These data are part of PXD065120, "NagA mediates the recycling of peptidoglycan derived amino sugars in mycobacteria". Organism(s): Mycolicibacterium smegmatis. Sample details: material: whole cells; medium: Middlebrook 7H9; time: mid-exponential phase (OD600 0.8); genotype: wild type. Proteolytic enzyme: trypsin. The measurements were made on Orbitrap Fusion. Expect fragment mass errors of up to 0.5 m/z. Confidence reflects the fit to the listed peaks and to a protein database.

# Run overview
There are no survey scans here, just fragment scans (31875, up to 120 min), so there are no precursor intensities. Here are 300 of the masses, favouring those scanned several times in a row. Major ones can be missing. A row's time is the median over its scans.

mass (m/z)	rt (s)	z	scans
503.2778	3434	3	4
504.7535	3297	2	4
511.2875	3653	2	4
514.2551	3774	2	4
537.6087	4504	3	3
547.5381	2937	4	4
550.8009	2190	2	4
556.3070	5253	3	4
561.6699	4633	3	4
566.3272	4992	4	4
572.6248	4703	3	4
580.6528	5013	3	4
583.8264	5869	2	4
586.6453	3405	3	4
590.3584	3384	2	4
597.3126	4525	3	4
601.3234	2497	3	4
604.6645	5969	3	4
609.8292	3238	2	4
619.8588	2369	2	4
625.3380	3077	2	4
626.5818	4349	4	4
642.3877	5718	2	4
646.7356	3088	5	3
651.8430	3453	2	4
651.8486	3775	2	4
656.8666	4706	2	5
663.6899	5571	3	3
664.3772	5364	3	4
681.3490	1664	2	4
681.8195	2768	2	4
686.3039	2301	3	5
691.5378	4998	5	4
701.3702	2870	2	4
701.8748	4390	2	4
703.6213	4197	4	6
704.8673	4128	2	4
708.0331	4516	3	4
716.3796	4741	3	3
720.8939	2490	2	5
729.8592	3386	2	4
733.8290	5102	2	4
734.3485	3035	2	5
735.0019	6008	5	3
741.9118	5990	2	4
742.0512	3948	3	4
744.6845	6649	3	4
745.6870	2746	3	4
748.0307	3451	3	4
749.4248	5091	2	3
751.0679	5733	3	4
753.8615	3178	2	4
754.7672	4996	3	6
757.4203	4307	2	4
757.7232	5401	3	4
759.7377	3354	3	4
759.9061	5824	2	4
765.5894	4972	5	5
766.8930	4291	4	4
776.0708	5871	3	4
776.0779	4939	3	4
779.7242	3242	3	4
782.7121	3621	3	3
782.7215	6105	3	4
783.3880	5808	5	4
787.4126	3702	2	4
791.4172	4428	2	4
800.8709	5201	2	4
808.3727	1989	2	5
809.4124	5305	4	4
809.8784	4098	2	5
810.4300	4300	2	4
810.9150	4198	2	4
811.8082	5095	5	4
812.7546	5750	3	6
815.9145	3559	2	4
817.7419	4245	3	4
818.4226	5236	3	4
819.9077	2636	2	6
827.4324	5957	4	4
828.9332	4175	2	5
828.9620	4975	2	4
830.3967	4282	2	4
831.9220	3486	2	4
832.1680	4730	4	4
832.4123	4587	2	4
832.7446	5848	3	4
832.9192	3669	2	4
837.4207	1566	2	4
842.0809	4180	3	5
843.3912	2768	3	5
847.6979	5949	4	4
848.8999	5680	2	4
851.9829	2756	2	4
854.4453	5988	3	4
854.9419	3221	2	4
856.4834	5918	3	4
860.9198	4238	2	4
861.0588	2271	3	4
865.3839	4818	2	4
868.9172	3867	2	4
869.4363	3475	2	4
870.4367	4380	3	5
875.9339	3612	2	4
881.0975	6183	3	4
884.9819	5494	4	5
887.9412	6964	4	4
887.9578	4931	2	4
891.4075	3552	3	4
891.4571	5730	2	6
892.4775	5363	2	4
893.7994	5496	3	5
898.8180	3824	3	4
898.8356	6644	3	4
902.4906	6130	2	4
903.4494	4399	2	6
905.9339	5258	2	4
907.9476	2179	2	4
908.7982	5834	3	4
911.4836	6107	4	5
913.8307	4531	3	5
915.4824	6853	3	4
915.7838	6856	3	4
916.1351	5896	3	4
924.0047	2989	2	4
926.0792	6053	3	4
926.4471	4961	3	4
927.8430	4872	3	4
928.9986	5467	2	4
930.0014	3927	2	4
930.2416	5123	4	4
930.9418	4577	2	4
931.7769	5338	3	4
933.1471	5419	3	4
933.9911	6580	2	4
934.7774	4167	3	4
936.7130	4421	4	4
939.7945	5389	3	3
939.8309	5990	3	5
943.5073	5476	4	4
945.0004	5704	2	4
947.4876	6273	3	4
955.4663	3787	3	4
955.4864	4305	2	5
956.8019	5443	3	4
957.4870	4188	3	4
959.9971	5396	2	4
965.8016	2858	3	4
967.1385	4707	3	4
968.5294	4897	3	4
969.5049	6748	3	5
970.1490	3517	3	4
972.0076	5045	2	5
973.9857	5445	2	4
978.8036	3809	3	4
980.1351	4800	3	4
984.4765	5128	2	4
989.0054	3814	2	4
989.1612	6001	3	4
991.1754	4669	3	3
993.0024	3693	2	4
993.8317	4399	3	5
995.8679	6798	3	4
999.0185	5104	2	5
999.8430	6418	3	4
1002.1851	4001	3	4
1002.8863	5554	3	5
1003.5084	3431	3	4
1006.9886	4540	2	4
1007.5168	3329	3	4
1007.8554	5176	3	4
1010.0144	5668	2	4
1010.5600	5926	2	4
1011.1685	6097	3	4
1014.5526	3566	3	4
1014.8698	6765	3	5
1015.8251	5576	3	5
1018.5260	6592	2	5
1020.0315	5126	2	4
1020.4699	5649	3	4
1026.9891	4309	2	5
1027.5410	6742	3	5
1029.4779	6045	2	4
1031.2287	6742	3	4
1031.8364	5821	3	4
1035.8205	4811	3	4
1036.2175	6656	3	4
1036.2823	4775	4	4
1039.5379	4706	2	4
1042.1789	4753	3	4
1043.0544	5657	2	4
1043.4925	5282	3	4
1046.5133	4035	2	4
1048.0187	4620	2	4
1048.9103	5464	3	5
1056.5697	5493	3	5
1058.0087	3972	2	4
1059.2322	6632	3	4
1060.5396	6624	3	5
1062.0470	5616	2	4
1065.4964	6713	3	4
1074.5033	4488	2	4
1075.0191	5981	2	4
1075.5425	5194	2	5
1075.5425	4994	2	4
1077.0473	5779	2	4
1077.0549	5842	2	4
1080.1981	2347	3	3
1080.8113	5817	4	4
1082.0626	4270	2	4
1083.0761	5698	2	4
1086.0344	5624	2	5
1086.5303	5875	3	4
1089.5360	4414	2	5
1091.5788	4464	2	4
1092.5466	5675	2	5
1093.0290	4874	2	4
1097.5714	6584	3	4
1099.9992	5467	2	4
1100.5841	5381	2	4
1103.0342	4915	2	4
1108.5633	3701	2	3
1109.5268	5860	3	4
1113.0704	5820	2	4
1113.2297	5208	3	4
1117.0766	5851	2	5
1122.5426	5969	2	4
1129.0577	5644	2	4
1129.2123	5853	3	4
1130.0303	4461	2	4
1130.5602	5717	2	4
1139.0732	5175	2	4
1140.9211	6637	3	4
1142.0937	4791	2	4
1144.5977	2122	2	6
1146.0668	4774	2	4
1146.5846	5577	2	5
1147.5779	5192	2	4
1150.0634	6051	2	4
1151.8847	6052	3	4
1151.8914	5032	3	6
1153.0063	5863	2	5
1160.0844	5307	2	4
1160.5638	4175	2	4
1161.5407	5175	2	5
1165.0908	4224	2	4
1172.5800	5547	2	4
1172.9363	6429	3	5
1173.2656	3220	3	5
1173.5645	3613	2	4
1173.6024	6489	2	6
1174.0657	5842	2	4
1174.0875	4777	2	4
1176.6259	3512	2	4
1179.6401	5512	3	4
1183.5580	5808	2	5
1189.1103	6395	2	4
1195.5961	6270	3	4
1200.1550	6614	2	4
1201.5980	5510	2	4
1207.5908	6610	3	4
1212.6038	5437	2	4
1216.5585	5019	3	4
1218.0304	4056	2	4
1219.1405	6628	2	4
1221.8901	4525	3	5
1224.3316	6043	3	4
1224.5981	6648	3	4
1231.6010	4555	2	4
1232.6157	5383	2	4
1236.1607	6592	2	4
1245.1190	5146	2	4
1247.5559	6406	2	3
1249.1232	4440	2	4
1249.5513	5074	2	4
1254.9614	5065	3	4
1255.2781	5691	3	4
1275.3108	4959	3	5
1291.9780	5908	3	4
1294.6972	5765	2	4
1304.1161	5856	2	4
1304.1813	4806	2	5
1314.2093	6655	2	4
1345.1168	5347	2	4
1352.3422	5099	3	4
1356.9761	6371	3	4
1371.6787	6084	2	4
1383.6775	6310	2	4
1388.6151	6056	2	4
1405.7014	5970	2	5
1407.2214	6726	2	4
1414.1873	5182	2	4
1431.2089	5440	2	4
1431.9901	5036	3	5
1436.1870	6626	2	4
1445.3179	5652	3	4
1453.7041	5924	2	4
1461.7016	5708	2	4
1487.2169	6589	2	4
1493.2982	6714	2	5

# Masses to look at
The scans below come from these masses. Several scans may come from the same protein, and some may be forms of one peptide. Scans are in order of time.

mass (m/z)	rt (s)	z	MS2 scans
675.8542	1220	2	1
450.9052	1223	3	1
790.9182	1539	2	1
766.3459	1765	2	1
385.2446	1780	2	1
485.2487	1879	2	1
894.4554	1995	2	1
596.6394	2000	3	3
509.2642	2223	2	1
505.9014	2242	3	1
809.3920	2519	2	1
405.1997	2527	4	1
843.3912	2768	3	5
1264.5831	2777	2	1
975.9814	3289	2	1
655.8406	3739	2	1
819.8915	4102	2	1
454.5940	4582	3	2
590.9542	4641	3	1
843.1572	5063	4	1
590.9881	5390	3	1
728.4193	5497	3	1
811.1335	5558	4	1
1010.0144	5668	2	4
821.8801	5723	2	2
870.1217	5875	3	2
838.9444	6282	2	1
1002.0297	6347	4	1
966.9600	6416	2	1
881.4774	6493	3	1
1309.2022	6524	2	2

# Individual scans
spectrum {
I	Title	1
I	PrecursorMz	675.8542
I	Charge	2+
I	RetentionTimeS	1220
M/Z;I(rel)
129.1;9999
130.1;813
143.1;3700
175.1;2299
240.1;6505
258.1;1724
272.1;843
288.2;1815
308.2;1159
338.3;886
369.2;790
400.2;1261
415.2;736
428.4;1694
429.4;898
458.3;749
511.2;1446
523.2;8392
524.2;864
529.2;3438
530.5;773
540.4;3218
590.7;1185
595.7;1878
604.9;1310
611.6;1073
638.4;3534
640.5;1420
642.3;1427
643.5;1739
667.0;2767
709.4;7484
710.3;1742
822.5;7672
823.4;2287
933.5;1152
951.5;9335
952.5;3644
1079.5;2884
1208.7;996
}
Matched peaks:
y1: 175.1
y2: 338.3
y4: 523.2
y5: 638.4
y6: 709.4
y7: 822.5
y8: 951.5
y9: 1079.5
y9 2+: 540.4
y10: 1208.7
y10 2+: 604.9
y11 2+: 640.5
b2: 143.1
b3: 272.1
b4: 400.2
b5: 529.2
b6: 642.3
b8 2+: 415.2
y8-H2O: 933.5
b5-H2O: 511.2
precursor-H2O 2+: 667.0
y4 isotope: 524.2
y6 isotope: 710.3
y7 isotope: 823.4
y8 isotope: 952.5
Hits: {"AAEKEIADGKYR": 0.99}
From: Amidase (amiD, I7FF89)

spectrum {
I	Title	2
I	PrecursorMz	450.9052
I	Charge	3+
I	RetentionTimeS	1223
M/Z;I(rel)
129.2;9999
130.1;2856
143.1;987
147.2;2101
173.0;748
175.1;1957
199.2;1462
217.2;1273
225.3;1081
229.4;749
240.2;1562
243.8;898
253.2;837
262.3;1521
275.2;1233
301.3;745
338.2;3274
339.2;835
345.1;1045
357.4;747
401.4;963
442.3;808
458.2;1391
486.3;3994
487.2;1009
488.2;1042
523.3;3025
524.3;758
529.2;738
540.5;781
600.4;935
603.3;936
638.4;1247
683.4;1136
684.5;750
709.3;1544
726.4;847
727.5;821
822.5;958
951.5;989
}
The same neutral mass as scan 1, in a different charge state and at about the same time. The peaks in common include scan 1's y1, y2, y4, y5, y6, y7, y8 and y9 2+.
Matched peaks:
y1: 175.1
y2: 338.2
y4: 523.3
y4 2+: 262.3
y5: 638.4
y6: 709.3
y7: 822.5
y7 3+: 275.2
y8: 951.5
y9 2+: 540.5
b2: 143.1
b5: 529.2
b7 2+: 357.4
y4 isotope: 524.3
Hits: {"AAEKEIADGKYR": 0.99}
From: Amidase (amiD, I7FF89)

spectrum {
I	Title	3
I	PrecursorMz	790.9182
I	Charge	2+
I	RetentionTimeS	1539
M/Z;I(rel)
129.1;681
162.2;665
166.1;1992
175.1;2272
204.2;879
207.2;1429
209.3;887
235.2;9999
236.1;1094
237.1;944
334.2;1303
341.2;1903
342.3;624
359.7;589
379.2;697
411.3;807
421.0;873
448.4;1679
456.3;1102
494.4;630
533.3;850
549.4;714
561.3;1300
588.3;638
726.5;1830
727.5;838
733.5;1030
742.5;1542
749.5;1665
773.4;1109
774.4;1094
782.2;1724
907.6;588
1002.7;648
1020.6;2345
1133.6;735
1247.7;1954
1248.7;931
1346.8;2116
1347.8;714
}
Matched peaks:
y2: 204.2
y3: 341.2
y4: 456.3
y7: 749.5
y10: 1020.6
y11: 1133.6
y12: 1247.7
y13: 1346.8
y14 2+: 742.5
b2: 235.2
b3: 334.2
b4: 448.4
b5: 561.3
y1-H2O: 129.1
y10-H2O: 1002.7
y14-H2O 2+: 733.5
a2: 207.2
a5: 533.3
precursor-H2O 2+: 782.2
y12 isotope: 1248.7
y13 isotope: 1347.8
Hits: {"PHVNIGTIGHVDHGK": 0.90}
From: Elongation factor Tu (tuf, A0QS98)

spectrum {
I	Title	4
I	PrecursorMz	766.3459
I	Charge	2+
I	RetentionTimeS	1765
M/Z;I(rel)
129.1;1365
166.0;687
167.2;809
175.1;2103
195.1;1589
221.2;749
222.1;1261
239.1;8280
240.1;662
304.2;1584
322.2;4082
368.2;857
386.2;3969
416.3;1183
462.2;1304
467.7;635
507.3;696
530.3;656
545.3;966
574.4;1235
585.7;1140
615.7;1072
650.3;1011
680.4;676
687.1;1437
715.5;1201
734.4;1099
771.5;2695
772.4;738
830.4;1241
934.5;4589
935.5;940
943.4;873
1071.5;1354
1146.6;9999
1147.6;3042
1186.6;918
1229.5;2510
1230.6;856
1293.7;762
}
Matched peaks:
y1: 175.1
y4: 416.3
y5: 545.3
y7: 771.5
y8: 934.5
y8 2+: 467.7
y10: 1146.6
y11: 1293.7
b2: 239.1
b2-H2O: 221.2
b2-NH3: 222.1
b3-H2O: 368.2
a7: 830.4
b3 or y7 2+: 386.2
y7 isotope: 772.4
y8 isotope: 935.5
y10 isotope: 1147.6
Hits: {"THM[Oxidation]PDYPEEGALR": 0.99}
From: Sulfurtransferase (MSMEG_1809, A0QTE3)

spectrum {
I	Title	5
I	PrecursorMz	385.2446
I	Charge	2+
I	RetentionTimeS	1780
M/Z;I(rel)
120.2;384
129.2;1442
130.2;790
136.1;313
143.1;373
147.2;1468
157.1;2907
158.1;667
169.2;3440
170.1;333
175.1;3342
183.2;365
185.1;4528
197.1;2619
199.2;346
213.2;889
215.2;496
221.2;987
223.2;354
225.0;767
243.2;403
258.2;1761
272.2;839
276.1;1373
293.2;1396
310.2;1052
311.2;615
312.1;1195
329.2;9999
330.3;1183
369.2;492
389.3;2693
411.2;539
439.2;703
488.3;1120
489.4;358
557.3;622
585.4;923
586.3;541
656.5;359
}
Matched peaks:
y1: 147.2
y2: 276.1
y3: 389.3
y4: 488.3
y5: 585.4
y5 2+: 293.2
y6: 656.5
b2: 185.1
y1-H2O: 129.2
y2-H2O: 258.2
a2: 157.1
y4 isotope: 489.4
Hits: {"IAPVLEK": 0.99}
From: Amidase (amiD, I7FF89)

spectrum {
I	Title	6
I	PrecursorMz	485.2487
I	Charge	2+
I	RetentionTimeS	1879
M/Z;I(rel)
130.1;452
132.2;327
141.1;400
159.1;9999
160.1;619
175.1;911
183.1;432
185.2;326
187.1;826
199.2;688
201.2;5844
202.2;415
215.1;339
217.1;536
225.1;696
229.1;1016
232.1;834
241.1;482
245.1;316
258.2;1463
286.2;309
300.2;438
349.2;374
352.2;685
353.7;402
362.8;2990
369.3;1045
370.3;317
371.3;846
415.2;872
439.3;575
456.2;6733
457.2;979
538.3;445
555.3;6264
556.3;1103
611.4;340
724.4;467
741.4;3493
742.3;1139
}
Matched peaks:
y1: 175.1
y2: 232.1
y3: 369.3
y4: 456.2
y5: 555.3
y6: 741.4
y6 2+: 371.3
b2: 229.1
b3: 415.2
y2-NH3: 215.1
y3-NH3: 352.2
y4-NH3: 439.3
y5-NH3: 538.3
y6-NH3: 724.4
a2: 201.2
immonium W: 159.1
y3 isotope: 370.3
y4 isotope: 457.2
y5 isotope: 556.3
y6 isotope: 742.3
Hits: {"DLWVSHGR": 0.99}
From: Sulfurtransferase (MSMEG_1809, A0QTE3)

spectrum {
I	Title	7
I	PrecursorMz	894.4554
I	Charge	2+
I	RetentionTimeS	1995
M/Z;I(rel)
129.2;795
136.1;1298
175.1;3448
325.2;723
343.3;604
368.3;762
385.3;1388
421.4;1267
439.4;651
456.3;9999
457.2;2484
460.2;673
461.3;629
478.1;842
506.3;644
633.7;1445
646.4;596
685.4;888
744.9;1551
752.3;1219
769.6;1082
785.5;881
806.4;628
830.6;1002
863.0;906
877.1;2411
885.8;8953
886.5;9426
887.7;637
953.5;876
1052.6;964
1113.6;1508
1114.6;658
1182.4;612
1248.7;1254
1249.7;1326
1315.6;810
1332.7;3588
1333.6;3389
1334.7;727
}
Matched peaks:
y1: 175.1
y3: 385.3
y4: 456.3
y6: 685.4
y11 2+: 633.7
y15 2+: 830.6
b12: 1332.7
y3-NH3: 368.3
y4-NH3: 439.4
y8-NH3: 953.5
y9-NH3: 1052.6
y11-NH3: 1248.7
b4-NH3: 343.3
b5-NH3: 506.3
b12-NH3: 1315.6
precursor-H2O 2+: 885.8
immonium Y: 136.1
y4 isotope: 457.2
b12 isotope: 1333.6
Hits: {"QSSGYPVVERNDAPIR": 0.90}
From: Sulfurtransferase (MSMEG_1809, A0QTE3)

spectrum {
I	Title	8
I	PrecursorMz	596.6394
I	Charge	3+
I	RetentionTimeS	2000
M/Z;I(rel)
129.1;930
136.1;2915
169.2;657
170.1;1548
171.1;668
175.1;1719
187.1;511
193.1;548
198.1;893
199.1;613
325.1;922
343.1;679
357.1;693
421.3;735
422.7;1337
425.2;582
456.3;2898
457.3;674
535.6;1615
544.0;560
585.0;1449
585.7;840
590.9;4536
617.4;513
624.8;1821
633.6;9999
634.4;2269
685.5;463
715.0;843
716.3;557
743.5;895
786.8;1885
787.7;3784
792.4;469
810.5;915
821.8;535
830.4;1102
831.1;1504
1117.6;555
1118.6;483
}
The same neutral mass as scan 7, in a different charge state and at about the same time. Shared peaks include that scan's y1, y4, y6, y11 2+ and y15 2+.
Matched peaks:
y1: 175.1
y3 2+: 193.1
y4: 456.3
y6: 685.5
y7 2+: 421.3
y9 2+: 535.6
y10 2+: 585.0
y11 2+: 633.6
y11 3+: 422.7
y12 2+: 715.0
y13 2+: 743.5
y14 2+: 786.8
y15 2+: 830.4
b2-H2O: 198.1
y11-NH3 2+ or y11-H2O 2+: 624.8
precursor-H2O 3+: 590.9
immonium Y: 136.1
y4 isotope: 457.3
Hits: {"QSSGYPVVERNDAPIR": 0.99}
From: Sulfurtransferase (MSMEG_1809, A0QTE3)

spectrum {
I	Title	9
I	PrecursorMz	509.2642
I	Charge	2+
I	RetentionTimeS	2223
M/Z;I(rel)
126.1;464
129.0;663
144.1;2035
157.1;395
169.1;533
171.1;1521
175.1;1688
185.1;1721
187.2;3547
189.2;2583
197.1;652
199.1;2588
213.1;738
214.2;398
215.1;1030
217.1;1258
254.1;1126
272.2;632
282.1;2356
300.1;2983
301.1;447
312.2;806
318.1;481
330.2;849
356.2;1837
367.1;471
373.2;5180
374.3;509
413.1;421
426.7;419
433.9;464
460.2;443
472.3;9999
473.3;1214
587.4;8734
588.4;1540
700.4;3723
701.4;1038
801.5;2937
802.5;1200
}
Matched peaks:
y1: 175.1
y3: 373.2
y4: 472.3
y5: 587.4
y6: 700.4
y7: 801.5
b2: 217.1
b3: 318.1
y1-H2O: 157.1
y3-NH3: 356.2
b2-H2O: 199.1
b3-H2O: 300.1
b4-H2O: 413.1
a2: 189.2
y3 isotope: 374.3
y4 isotope: 473.3
y5 isotope: 588.4
y6 isotope: 701.4
y7 isotope: 802.5
Hits: {"DTTLDVPTR": 0.99}
From: Sulfurtransferase (MSMEG_1809, A0QTE3)

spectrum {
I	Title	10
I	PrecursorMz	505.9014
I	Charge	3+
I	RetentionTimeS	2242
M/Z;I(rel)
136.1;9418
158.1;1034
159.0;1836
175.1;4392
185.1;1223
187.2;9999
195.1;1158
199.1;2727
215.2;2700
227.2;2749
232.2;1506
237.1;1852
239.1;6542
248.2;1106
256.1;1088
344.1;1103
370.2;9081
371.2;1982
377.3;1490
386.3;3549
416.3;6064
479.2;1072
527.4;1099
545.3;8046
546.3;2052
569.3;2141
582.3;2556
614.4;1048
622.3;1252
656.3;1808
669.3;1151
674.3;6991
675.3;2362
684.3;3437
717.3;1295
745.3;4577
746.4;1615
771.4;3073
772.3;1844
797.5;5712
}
Relative to scan 4, the neutral mass is about 15.99 Da lighter. Recurring here: scan 4's b2, y1, y4, y5 and y7.
Matched peaks:
y1: 175.1
y4: 416.3
y5: 545.3
y6: 674.3
y7: 771.4
y7 2+: 386.3
b2: 239.1
b3: 370.2
b5: 582.3
b6: 745.3
y1-NH3: 158.1
y6-H2O: 656.3
y7-H2O 2+: 377.3
immonium Y: 136.1
b3 isotope: 371.2
y5 isotope: 546.3
y6 isotope: 675.3
b6 isotope: 746.4
y7 isotope: 772.3
Hits: {"THMPDYPEEGALR": 0.99}
From: Sulfurtransferase (MSMEG_1809, A0QTE3)

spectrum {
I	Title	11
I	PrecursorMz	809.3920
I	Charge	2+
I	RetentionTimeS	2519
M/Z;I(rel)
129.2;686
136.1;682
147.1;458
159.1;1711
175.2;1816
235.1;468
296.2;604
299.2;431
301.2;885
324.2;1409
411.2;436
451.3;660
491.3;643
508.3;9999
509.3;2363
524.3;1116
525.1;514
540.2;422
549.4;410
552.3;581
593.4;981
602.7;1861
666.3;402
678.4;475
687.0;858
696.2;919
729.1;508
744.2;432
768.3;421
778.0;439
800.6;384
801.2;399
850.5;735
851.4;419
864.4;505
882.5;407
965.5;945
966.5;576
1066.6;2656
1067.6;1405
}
Matched peaks:
y1: 175.2
y3: 411.2
y4: 508.3
y7: 850.5
y8: 965.5
y9: 1066.6
y10 2+: 602.7
b4: 552.3
b6: 768.3
y4-NH3: 491.3
y10-H2O 2+: 593.4
b7-NH3: 864.4
a4: 524.3
precursor-H2O 2+: 800.6
immonium W: 159.1
y4 isotope: 509.3
y7 isotope: 851.4
y8 isotope: 966.5
y9 isotope: 1067.6
Hits: {"IDWHTDLNDPHVR": 0.99}
From: Sulfurtransferase (MSMEG_1809, A0QTE3)

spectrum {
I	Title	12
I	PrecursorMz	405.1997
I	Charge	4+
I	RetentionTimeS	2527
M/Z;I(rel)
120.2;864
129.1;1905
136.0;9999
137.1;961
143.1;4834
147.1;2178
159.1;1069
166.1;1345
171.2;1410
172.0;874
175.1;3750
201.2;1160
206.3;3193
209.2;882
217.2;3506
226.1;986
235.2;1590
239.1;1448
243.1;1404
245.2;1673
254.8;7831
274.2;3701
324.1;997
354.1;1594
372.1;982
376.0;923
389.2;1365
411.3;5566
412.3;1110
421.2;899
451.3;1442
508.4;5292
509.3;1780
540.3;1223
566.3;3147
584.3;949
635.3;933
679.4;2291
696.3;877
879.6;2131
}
The same neutral mass as scan 11, in a different charge state and at about the same time. Shared peaks include that scan's y1, y3 and y4.
Matched peaks:
y1: 175.1
y2: 274.2
y3: 411.3
y3 2+: 206.3
y4: 508.4
y4 2+: 254.8
b5-H2O: 635.3
a2: 201.2
immonium W: 159.1
y3 isotope: 412.3
y4 isotope: 509.3
Hits: {"IDWHTDLNDPHVR": 0.90}
From: Sulfurtransferase (MSMEG_1809, A0QTE3)

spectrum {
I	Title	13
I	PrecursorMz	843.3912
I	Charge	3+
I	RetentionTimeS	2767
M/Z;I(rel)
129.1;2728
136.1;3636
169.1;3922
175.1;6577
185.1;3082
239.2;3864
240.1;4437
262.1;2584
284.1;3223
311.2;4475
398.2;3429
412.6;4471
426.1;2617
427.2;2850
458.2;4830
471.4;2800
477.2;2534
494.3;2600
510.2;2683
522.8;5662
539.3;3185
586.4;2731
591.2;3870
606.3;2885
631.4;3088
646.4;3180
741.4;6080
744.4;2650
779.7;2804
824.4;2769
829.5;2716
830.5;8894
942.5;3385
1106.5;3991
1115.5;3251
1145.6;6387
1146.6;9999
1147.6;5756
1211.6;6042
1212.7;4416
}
Matched peaks:
y1: 175.1
y4: 458.2
y6: 741.4
y11: 1211.6
y21 2+: 1145.6
b2: 239.2
b4: 477.2
b7: 824.4
b8 2+: 494.3
b9 2+: 522.8
b10: 1115.5
b5 or y11 2+: 606.3
immonium Y: 136.1
y11 isotope: 1212.7
Hits: {"THTHEFAYGATTPTTGNPWAPDR": 0.99}
From: Amidase (amiD, I7FF89)

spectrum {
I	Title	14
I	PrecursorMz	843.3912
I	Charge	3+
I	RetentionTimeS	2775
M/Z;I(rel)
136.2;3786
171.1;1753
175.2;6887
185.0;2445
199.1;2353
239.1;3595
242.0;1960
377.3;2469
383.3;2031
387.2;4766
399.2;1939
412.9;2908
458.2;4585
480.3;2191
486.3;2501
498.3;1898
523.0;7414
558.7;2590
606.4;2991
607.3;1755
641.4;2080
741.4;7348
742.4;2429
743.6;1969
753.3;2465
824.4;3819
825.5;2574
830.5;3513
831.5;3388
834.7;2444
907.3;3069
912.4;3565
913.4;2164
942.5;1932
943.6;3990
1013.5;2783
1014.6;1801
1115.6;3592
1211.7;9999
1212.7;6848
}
Same precursor as scan 13 and at about the same time. Recurring here: that scan's b2, b7, b9 2+, b10, y1, y4, y6 and y11.
Matched peaks:
y1: 175.2
y3: 387.2
y4: 458.2
y6: 741.4
y8: 912.4
y9: 1013.5
y11: 1211.7
b2: 239.1
b6: 753.3
b6 2+: 377.3
b7: 824.4
b7 2+: 412.9
b9 2+: 523.0
b10: 1115.6
b16 3+ or b10 2+: 558.7
y11 2+ or b5: 606.4
immonium Y: 136.2
y6 isotope: 742.4
b7 isotope: 825.5
y8 isotope: 913.4
y9 isotope: 1014.6
y11 isotope: 1212.7
Hits: {"THTHEFAYGATTPTTGNPWAPDR": 0.99}
From: Amidase (amiD, I7FF89)

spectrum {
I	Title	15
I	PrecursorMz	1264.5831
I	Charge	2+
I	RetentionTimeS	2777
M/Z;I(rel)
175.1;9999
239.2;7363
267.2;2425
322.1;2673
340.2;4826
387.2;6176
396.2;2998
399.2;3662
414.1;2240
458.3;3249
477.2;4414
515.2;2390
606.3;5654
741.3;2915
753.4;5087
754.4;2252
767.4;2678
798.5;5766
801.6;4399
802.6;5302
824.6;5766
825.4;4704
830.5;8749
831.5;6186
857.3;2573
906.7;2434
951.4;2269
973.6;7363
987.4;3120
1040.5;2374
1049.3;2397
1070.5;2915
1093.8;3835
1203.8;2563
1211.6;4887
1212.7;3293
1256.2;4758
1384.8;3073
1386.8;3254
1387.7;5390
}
Same neutral mass as scan 13, in a different charge state and at about the same time. The peaks in common include scan 13's b2, b4, b7, y1, y4, y6 and y11.
Matched peaks:
y1: 175.1
y3: 387.2
y4: 458.3
y6: 741.3
y11: 1211.6
b2: 239.2
b3: 340.2
b4: 477.2
b5: 606.3
b6: 753.4
b7: 824.6
b8: 987.4
b3-H2O: 322.1
b6 isotope: 754.4
y11 isotope: 1212.7
Hits: {"THTHEFAYGATTPTTGNPWAPDR": 0.99}
From: Amidase (amiD, I7FF89)

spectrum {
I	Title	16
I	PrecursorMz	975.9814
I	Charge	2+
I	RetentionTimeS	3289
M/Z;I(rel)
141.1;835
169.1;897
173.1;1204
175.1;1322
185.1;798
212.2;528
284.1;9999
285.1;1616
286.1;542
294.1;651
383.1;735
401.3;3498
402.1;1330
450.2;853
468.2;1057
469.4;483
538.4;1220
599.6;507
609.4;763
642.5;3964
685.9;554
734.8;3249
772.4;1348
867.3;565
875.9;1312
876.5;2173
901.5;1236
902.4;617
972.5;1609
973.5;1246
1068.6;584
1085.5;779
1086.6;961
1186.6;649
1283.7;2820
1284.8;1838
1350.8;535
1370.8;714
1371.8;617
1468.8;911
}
Matched peaks:
y1: 175.1
y3: 401.3
y4: 538.4
y5: 609.4
y6: 772.4
y7: 901.5
y8: 972.5
y9: 1085.5
y10: 1186.6
y11: 1283.7
y11 2+: 642.5
y12: 1370.8
y12 2+: 685.9
y13 2+: 734.8
y16 2+: 875.9
y3-H2O: 383.1
y9-NH3: 1068.6
a2: 173.1
y3 isotope: 402.1
y7 isotope: 902.4
y8 isotope: 973.5
y11 isotope: 1284.8
y12 isotope: 1371.8
Hits: {"SLPADPSPTLAEYAHPER": 0.99}
From: Sulfurtransferase (MSMEG_1809, A0QTE3)

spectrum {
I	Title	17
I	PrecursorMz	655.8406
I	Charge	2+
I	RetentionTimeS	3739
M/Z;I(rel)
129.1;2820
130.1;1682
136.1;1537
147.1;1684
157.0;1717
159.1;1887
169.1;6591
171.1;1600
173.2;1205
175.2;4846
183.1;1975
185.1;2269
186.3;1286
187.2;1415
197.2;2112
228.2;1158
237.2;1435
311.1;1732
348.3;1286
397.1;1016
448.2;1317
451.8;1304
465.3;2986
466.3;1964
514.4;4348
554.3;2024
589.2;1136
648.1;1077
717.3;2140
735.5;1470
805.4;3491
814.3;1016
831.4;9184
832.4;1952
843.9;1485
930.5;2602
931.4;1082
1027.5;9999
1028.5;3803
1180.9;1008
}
Matched peaks:
y1: 175.2
y4: 554.3
y5: 717.3
y6: 831.4
y7: 930.5
y8: 1027.5
y8 2+: 514.4
b2: 171.1
y1-H2O: 157.0
y6-NH3: 814.3
immonium Y: 136.1
y6 isotope: 832.4
y7 isotope: 931.4
y8 isotope: 1028.5
Hits: {"IGIPVNYYTDR": 0.99}
From: Amidase (amiD, I7FF89)

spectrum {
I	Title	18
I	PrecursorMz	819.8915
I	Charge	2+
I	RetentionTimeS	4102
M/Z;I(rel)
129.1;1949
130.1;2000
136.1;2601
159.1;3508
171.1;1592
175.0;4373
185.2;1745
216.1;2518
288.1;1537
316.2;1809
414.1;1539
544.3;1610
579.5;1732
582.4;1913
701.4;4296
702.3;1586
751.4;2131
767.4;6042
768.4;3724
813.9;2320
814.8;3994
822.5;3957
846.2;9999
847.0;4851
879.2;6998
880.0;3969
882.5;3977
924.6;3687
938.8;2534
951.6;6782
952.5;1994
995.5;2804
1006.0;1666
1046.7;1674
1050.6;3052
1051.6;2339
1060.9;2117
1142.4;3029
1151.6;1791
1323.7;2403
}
Matched peaks:
y1: 175.0
y5: 579.5
y7: 751.4
y8: 822.5
y9: 951.6
y10: 1050.6
y11: 1151.6
y13: 1323.7
b2: 316.2
b3-NH3: 414.1
a2: 288.1
immonium Y: 136.1
y9 isotope: 952.5
y10 isotope: 1051.6
Hits: {"WEDGTVEAATAAYVR": 0.99}
From: Amidase (amiD, I7FF89)

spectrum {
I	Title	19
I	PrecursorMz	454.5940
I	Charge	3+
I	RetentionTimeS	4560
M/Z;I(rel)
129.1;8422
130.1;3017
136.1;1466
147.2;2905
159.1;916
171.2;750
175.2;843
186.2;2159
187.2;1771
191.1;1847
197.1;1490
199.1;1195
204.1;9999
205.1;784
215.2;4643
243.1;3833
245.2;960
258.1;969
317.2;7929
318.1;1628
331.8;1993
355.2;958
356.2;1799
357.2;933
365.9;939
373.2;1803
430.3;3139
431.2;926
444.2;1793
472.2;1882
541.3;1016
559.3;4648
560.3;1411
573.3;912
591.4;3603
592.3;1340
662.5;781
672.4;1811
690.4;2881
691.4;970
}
Matched peaks:
y1: 147.2
y2: 204.1
y3: 317.2
y3 2+: 159.1
y4: 430.3
y5: 559.3
y6: 672.4
y8 2+: 444.2
b5: 591.4
b6: 690.4
y1-H2O: 129.1
b5-H2O: 573.3
a2: 191.1
y4 isotope: 431.2
y5 isotope: 560.3
b5 isotope: 592.3
b6 isotope: 691.4
Hits: {"AFKEDVLEILGK": 0.99}
From: Sulfurtransferase (MSMEG_1809, A0QTE3)

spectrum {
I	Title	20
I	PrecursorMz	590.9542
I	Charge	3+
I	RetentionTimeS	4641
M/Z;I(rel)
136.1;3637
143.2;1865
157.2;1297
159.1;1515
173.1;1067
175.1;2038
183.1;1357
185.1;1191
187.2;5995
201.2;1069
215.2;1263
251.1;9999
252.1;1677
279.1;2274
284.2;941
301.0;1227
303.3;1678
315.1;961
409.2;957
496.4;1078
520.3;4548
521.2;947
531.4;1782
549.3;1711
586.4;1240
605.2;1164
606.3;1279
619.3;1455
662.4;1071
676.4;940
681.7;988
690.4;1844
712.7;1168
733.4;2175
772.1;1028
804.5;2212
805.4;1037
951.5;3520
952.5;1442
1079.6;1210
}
Matched peaks:
y2: 303.3
y4: 549.3
y5: 662.4
y6: 733.4
y7: 804.5
y8: 951.5
y9: 1079.6
y10 2+: 605.2
y12 2+: 690.4
b2: 279.1
a2: 251.1
y9-H2O 2+ or y4-H2O: 531.4
immonium Y: 136.1
y7 isotope: 805.4
y8 isotope: 952.5
Hits: {"DYINGEQFAALMDRK": 0.99}
From: Sulfurtransferase (MSMEG_1809, A0QTE3)

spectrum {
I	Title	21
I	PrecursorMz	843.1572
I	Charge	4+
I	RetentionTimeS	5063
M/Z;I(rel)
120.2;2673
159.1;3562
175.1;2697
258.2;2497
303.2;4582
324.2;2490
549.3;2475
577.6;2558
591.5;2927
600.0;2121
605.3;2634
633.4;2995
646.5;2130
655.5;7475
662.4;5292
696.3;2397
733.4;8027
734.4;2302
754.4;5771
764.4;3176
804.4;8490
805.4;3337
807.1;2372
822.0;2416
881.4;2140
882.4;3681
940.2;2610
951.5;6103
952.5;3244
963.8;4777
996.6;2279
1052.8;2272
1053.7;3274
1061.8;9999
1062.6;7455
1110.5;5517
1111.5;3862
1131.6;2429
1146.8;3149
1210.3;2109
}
Relative to scan 20, this peptide measures about 1598.76 Da heavier. The peaks in common include that scan's y2, y4, y5, y6, y7, y8 and y10 2+.
Matched peaks:
y2: 303.2
y4: 549.3
y5: 662.4
y6: 733.4
y7: 804.4
y8: 951.5
y10 2+: 605.3
y11 2+: 633.4
y16 2+: 963.8
y19 3+: 754.4
y24 3+: 940.2
b7: 881.4
b9: 1110.5
b17 2+: 1052.8
b19 3+: 764.4
b20 2+: 1210.3
b20 3+: 807.1
immonium F: 120.2
immonium W: 159.1
y6 isotope: 734.4
y7 isotope: 805.4
y8 isotope: 952.5
b9 isotope: 1111.5
Hits: {"IDWHTDLNDPHVRDYINGEQFAALMDRK": 0.90}
From: Sulfurtransferase (MSMEG_1809, A0QTE3)

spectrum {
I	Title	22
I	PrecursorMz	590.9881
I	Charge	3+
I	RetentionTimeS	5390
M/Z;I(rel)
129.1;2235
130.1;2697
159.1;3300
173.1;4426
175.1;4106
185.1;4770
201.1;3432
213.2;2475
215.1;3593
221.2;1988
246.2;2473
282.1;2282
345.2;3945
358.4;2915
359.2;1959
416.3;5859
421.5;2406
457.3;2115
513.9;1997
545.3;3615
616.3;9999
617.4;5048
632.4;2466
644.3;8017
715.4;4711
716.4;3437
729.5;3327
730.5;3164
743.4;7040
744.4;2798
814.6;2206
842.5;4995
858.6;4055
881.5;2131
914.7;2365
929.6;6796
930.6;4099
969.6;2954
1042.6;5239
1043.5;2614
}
Matched peaks:
y1: 175.1
y3: 345.2
y3 2+: 173.1
y4: 416.3
y5: 545.3
y6: 616.3
y7: 729.5
y8: 858.6
y9: 929.6
b3 2+: 201.1
b5: 644.3
b6: 743.4
b7: 842.5
b8 2+: 457.3
b9: 1042.6
y6 isotope: 617.4
b6 isotope: 744.4
y9 isotope: 930.6
b9 isotope: 1043.5
Hits: {"FRPENVVAELAEAGLR": 0.99}
From: Histidine N-alpha-methyltransferase (egtD, A0R5M8)

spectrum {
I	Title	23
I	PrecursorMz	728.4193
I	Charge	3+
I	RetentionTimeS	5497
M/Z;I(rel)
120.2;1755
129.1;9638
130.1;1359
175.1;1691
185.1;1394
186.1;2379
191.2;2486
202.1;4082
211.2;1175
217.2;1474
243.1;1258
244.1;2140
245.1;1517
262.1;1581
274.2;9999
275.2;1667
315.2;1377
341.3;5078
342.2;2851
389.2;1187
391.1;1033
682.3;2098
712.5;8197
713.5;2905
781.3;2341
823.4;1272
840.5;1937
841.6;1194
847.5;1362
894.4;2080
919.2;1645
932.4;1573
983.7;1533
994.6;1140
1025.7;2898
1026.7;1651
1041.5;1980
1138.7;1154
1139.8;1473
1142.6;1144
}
Matched peaks:
y1: 175.1
y2: 274.2
y3: 389.2
y6: 712.5
y7: 840.5
y9: 1025.7
y10: 1138.7
y16 2+: 919.2
b8: 932.4
y7-NH3: 823.4
a2: 191.2
immonium F: 120.2
y6 isotope: 713.5
y9 isotope: 1026.7
Hits: {"AFKEDVLEILGKQPLIDVR": 0.99}
From: Sulfurtransferase (MSMEG_1809, A0QTE3)

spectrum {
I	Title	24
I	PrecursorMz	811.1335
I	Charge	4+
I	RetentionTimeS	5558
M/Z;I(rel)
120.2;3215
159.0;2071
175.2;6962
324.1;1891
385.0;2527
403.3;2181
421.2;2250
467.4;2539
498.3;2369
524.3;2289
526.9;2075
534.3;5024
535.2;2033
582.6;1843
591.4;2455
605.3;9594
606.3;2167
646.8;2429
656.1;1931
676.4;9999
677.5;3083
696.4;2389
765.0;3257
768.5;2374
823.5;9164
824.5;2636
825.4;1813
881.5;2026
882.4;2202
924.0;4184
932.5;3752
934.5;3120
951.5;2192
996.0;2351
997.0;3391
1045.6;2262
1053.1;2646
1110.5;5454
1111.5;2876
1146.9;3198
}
Against scan 21, the neutral mass is about 128.09 Da lighter. Recurring here: that scan's b7, b9 and b17 2+. Shifted by that mass: that scan's y2 to 175.2 (y1 here), y4 to 421.2 (y3 here), y5 to 534.3 (y4 here), y6 to 605.3 (y5 here), y7 to 676.4 (y6 here).
Matched peaks:
y1: 175.2
y3: 421.2
y4: 534.3
y5: 605.3
y6: 676.4
y7: 823.5
y8: 951.5
b6: 768.5
b6 2+: 385.0
b7: 881.5
b8 2+: 498.3
b9: 1110.5
b16 2+: 996.0
b17 2+: 1053.1
a4: 524.3
y3-H2O or y7-H2O 2+: 403.3
immonium F: 120.2
immonium W: 159.0
y4 isotope: 535.2
y5 isotope: 606.3
y6 isotope: 677.5
y7 isotope: 824.5
b9 isotope: 1111.5
Hits: {"IDWHTDLNDPHVRDYINGEQFAALMDR": 0.99}
From: Sulfurtransferase (MSMEG_1809, A0QTE3)

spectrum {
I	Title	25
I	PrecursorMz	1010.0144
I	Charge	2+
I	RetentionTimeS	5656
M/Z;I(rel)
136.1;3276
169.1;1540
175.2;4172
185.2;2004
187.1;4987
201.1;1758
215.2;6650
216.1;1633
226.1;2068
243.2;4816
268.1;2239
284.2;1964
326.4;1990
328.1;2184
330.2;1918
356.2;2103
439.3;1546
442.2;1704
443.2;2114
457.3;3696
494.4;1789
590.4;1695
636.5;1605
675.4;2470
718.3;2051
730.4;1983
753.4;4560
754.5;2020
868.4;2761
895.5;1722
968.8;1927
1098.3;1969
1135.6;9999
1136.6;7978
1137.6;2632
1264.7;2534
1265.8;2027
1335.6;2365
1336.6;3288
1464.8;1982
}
Matched peaks:
y1: 175.2
y5: 590.4
y6: 753.4
y7: 868.4
y10: 1135.6
y11: 1264.7
y12: 1335.6
b2: 215.2
b3: 328.1
b4: 457.3
b4-H2O: 439.3
a2: 187.1
immonium Y: 136.1
y6 isotope: 754.5
y10 isotope: 1136.6
y11 isotope: 1265.8
Hits: {"TLLEVGAAEPAVDYVNAMR": 0.99}
From: Amidase (amiD, I7FF89)

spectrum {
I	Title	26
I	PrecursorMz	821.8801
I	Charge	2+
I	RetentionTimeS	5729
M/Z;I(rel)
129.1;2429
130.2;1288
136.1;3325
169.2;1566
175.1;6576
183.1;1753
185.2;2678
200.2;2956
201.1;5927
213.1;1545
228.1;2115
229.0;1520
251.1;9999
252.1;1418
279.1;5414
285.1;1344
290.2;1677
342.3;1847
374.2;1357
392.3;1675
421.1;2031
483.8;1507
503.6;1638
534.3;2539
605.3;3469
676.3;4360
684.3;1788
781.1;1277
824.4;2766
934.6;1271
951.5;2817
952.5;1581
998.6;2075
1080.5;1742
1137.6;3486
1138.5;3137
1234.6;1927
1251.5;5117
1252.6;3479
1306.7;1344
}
Against scan 20, this peptide measures about 128.10 Da lighter. The peaks in common include scan 20's b2. Moved by the same mass: scan 20's y2 to 175.1 (y1 here), y4 to 421.1 (y3 here), y5 to 534.3 (y4 here), y6 to 605.3 (y5 here), y7 to 676.3 (y6 here).
Matched peaks:
y1: 175.1
y2: 290.2
y3: 421.1
y4: 534.3
y5: 605.3
y6: 676.3
y8: 951.5
y9: 1080.5
y10: 1137.6
y11: 1251.5
b2: 279.1
b3: 392.3
y11-NH3: 1234.6
b3-H2O: 374.2
a2: 251.1
immonium Y: 136.1
y8 isotope: 952.5
y10 isotope: 1138.5
y11 isotope: 1252.6
Hits: {"DYINGEQFAALMDR": 0.99}
From: Sulfurtransferase (MSMEG_1809, A0QTE3)

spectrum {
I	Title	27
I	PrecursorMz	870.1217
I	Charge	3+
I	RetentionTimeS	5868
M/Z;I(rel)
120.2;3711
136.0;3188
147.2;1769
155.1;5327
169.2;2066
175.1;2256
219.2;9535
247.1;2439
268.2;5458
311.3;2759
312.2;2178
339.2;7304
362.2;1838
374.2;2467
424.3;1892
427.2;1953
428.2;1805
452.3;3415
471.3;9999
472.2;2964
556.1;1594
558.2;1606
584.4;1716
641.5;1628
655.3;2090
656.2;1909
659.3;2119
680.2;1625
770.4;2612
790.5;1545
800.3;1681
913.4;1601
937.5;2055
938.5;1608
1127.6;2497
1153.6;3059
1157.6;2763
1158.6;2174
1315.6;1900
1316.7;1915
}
Matched peaks:
y1: 147.2
y4: 374.2
y5: 471.3
y6: 584.4
y11: 1157.6
b2: 155.1
b3: 268.2
b4: 339.2
b5: 452.3
y15-H2O 2+: 790.5
a4: 311.3
a5 or y12 3+: 424.3
immonium Y: 136.0
y5 isotope: 472.2
y11 isotope: 1158.6
Hits: {"PGLAIVESDEDVLLYDTGHIPGAVK": 0.90}
From: Sulfurtransferase (MSMEG_1809, A0QTE3)

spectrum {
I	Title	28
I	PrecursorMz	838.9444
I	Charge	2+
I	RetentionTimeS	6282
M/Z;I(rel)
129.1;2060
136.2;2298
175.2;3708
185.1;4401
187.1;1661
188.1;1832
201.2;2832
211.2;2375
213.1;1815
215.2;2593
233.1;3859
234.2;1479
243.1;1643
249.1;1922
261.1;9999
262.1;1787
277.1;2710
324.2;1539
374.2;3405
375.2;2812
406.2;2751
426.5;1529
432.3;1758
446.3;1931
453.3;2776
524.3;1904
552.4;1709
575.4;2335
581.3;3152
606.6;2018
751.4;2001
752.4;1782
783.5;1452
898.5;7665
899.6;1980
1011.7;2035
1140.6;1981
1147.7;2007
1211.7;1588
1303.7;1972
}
Matched peaks:
y4: 446.3
y5: 575.4
y8: 898.5
y9: 1011.7
y10: 1140.6
y11: 1303.7
b2: 261.1
b3: 374.2
y1-H2O: 129.1
y7-H2O: 783.5
b2-H2O: 243.1
a2: 233.1
a6: 751.4
immonium Y: 136.2
y8 isotope: 899.6
Hits: {"MELYELPLIEVAEK": 0.99}
From: Amidase (amiD, I7FF89)

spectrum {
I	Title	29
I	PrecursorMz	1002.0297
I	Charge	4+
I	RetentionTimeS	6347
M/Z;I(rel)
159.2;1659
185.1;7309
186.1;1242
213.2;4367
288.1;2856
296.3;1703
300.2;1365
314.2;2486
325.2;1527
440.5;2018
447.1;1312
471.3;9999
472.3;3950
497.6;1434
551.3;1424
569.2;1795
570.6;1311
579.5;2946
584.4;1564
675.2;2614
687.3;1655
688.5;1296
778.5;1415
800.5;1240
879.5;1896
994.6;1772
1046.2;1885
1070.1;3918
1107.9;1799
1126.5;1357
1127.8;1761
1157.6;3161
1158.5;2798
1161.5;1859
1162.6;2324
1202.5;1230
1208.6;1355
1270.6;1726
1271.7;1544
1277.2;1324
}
Against scan 27, this peptide measures about 1396.75 Da heavier. Recurring here: scan 27's y5, y6 and y11.
Matched peaks:
y5: 471.3
y6: 584.4
y8: 778.5
y9: 879.5
y9 2+: 440.5
y10: 994.6
y11: 1157.6
y11 2+: 579.5
y12: 1270.6
y30 3+: 1046.2
b2: 213.2
b3: 314.2
y3-NH3: 300.2
b3-H2O: 296.3
a2: 185.1
immonium W: 159.2
y5 isotope: 472.3
y11 isotope: 1158.5
y12 isotope: 1271.7
Hits: {"LVTADWLASNLGRPGLAIVESDEDVLLYDTGHIPGAVK": 0.90}
From: Sulfurtransferase (MSMEG_1809, A0QTE3)

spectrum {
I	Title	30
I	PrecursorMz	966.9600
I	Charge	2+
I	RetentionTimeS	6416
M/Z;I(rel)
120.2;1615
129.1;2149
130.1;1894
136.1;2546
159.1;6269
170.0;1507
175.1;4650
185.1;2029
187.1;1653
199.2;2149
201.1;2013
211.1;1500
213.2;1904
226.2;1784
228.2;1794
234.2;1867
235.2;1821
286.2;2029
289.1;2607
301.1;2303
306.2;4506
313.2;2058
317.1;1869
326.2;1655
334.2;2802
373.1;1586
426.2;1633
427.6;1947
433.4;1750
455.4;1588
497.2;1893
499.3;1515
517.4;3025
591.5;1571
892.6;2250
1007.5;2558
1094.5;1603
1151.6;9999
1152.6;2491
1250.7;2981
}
Matched peaks:
y1: 175.1
y4: 517.4
y7: 892.6
y8: 1007.5
y9: 1094.5
y10: 1151.6
y11: 1250.7
b2: 334.2
b3: 497.2
y4-H2O: 499.3
a2: 306.2
immonium F: 120.2
immonium Y: 136.1
y10 isotope: 1152.6
Hits: {"WFYDAVGSDLFDQITR": 0.99}
From: Histidine N-alpha-methyltransferase (egtD, A0R5M8)

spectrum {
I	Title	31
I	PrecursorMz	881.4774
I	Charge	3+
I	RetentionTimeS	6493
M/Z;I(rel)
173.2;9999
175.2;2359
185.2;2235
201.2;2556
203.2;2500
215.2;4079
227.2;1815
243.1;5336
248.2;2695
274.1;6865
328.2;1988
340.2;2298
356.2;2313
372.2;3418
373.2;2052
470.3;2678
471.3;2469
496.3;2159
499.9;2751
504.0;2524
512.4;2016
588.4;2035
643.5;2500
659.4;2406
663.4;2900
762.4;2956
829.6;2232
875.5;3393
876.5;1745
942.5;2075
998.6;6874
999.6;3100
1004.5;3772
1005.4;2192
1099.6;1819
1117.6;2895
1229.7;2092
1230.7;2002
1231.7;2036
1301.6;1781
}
Matched peaks:
y5: 588.4
y6: 659.4
y9: 998.6
y9 2+: 499.9
y10: 1099.6
y12: 1301.6
b2: 243.1
b3: 372.2
y2-NH3: 201.2
y3-H2O: 328.2
a2: 215.2
precursor-H2O 3+: 875.5
y9 isotope: 999.6
Hits: {"LEEVEPLLTAFVTTTPELALEQAK": 0.90}
From: Amidase (amiD, I7FF89)

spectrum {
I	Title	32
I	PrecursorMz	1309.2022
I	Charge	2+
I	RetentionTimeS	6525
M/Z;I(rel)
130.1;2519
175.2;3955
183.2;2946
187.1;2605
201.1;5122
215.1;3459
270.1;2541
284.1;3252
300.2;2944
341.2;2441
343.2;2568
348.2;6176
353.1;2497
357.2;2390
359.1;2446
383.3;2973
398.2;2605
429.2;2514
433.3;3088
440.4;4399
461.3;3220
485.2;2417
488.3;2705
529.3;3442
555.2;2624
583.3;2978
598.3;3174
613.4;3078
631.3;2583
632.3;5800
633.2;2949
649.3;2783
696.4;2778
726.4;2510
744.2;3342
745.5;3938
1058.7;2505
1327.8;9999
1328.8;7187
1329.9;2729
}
Matched peaks:
y3: 359.1
y6: 632.3
y7: 745.5
y10: 1058.7
y13: 1327.8
b2: 201.1
b3: 348.2
b4: 461.3
b6: 649.3
y1-NH3: 130.1
y3-H2O: 341.2
b2-H2O: 183.2
b6-H2O: 631.3
a4: 433.3
y6 isotope: 633.2
y13 isotope: 1328.8
Hits: {"AEFLSTLADTLQPGDSLLLGTDLVK": 0.90}
From: Histidine N-alpha-methyltransferase (egtD, A0R5M8)

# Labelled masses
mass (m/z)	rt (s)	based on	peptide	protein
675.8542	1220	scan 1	AAEKEIADGKYR	amiD
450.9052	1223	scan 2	AAEKEIADGKYR	amiD
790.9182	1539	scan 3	PHVNIGTIGHVDHGK	tuf
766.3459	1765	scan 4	THM[Oxidation]PDYPEEGALR	Sulfurtransferase (A0QTE3)
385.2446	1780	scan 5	IAPVLEK	amiD
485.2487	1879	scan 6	DLWVSHGR	Sulfurtransferase (A0QTE3)
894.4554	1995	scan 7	QSSGYPVVERNDAPIR	Sulfurtransferase (A0QTE3)
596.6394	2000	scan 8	QSSGYPVVERNDAPIR	Sulfurtransferase (A0QTE3)
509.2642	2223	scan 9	DTTLDVPTR	Sulfurtransferase (A0QTE3)
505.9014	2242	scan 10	THMPDYPEEGALR	Sulfurtransferase (A0QTE3)
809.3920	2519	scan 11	IDWHTDLNDPHVR	Sulfurtransferase (A0QTE3)
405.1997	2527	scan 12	IDWHTDLNDPHVR	Sulfurtransferase (A0QTE3)
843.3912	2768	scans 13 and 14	THTHEFAYGATTPTTGNPWAPDR	amiD
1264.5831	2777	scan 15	THTHEFAYGATTPTTGNPWAPDR	amiD
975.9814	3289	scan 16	SLPADPSPTLAEYAHPER	Sulfurtransferase (A0QTE3)
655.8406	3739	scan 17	IGIPVNYYTDR	amiD
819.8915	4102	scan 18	WEDGTVEAATAAYVR	amiD
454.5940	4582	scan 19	AFKEDVLEILGK	Sulfurtransferase (A0QTE3)
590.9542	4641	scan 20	DYINGEQFAALMDRK	Sulfurtransferase (A0QTE3)
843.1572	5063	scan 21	IDWHTDLNDPHVRDYINGEQFAALMDRK	Sulfurtransferase (A0QTE3)
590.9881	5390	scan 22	FRPENVVAELAEAGLR	egtD
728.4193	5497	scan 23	AFKEDVLEILGKQPLIDVR	Sulfurtransferase (A0QTE3)
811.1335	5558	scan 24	IDWHTDLNDPHVRDYINGEQFAALMDR	Sulfurtransferase (A0QTE3)
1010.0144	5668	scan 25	TLLEVGAAEPAVDYVNAMR	amiD
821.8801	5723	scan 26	DYINGEQFAALMDR	Sulfurtransferase (A0QTE3)
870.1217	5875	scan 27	PGLAIVESDEDVLLYDTGHIPGAVK	Sulfurtransferase (A0QTE3)
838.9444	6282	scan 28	MELYELPLIEVAEK	amiD
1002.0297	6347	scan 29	LVTADWLASNLGRPGLAIVESDEDVLLYDTGHIPGAVK	Sulfurtransferase (A0QTE3)
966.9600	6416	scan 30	WFYDAVGSDLFDQITR	egtD
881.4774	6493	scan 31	LEEVEPLLTAFVTTTPELALEQAK	amiD
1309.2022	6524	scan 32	AEFLSTLADTLQPGDSLLLGTDLVK	egtD

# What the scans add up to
- Scans 1, 2, 5, 13, 14, 15, 17, 18, 25, 28 and 31: 8 peptides of Amidase (amiD, I7FF89). These scans cover residues 1-14, 33-68, 122-144, 256-266, 333-351, 389-403 and 460-466 of its 468 residues.
- Scans 4, 6, 7, 8, 9, 10, 11, 12, 16, 19, 20, 21, 23, 24, 26, 27 and 29: 14 peptides of Sulfurtransferase (MSMEG_1809, A0QTE3). These scans cover residues 2-85, 127-178 and 188-200 of its 295 residues.
- Scans 22, 30 and 32: 3 peptides of Histidine N-alpha-methyltransferase (egtD, A0R5M8). These scans cover residues 37-52, 173-197 and 287-302 of its 321 residues.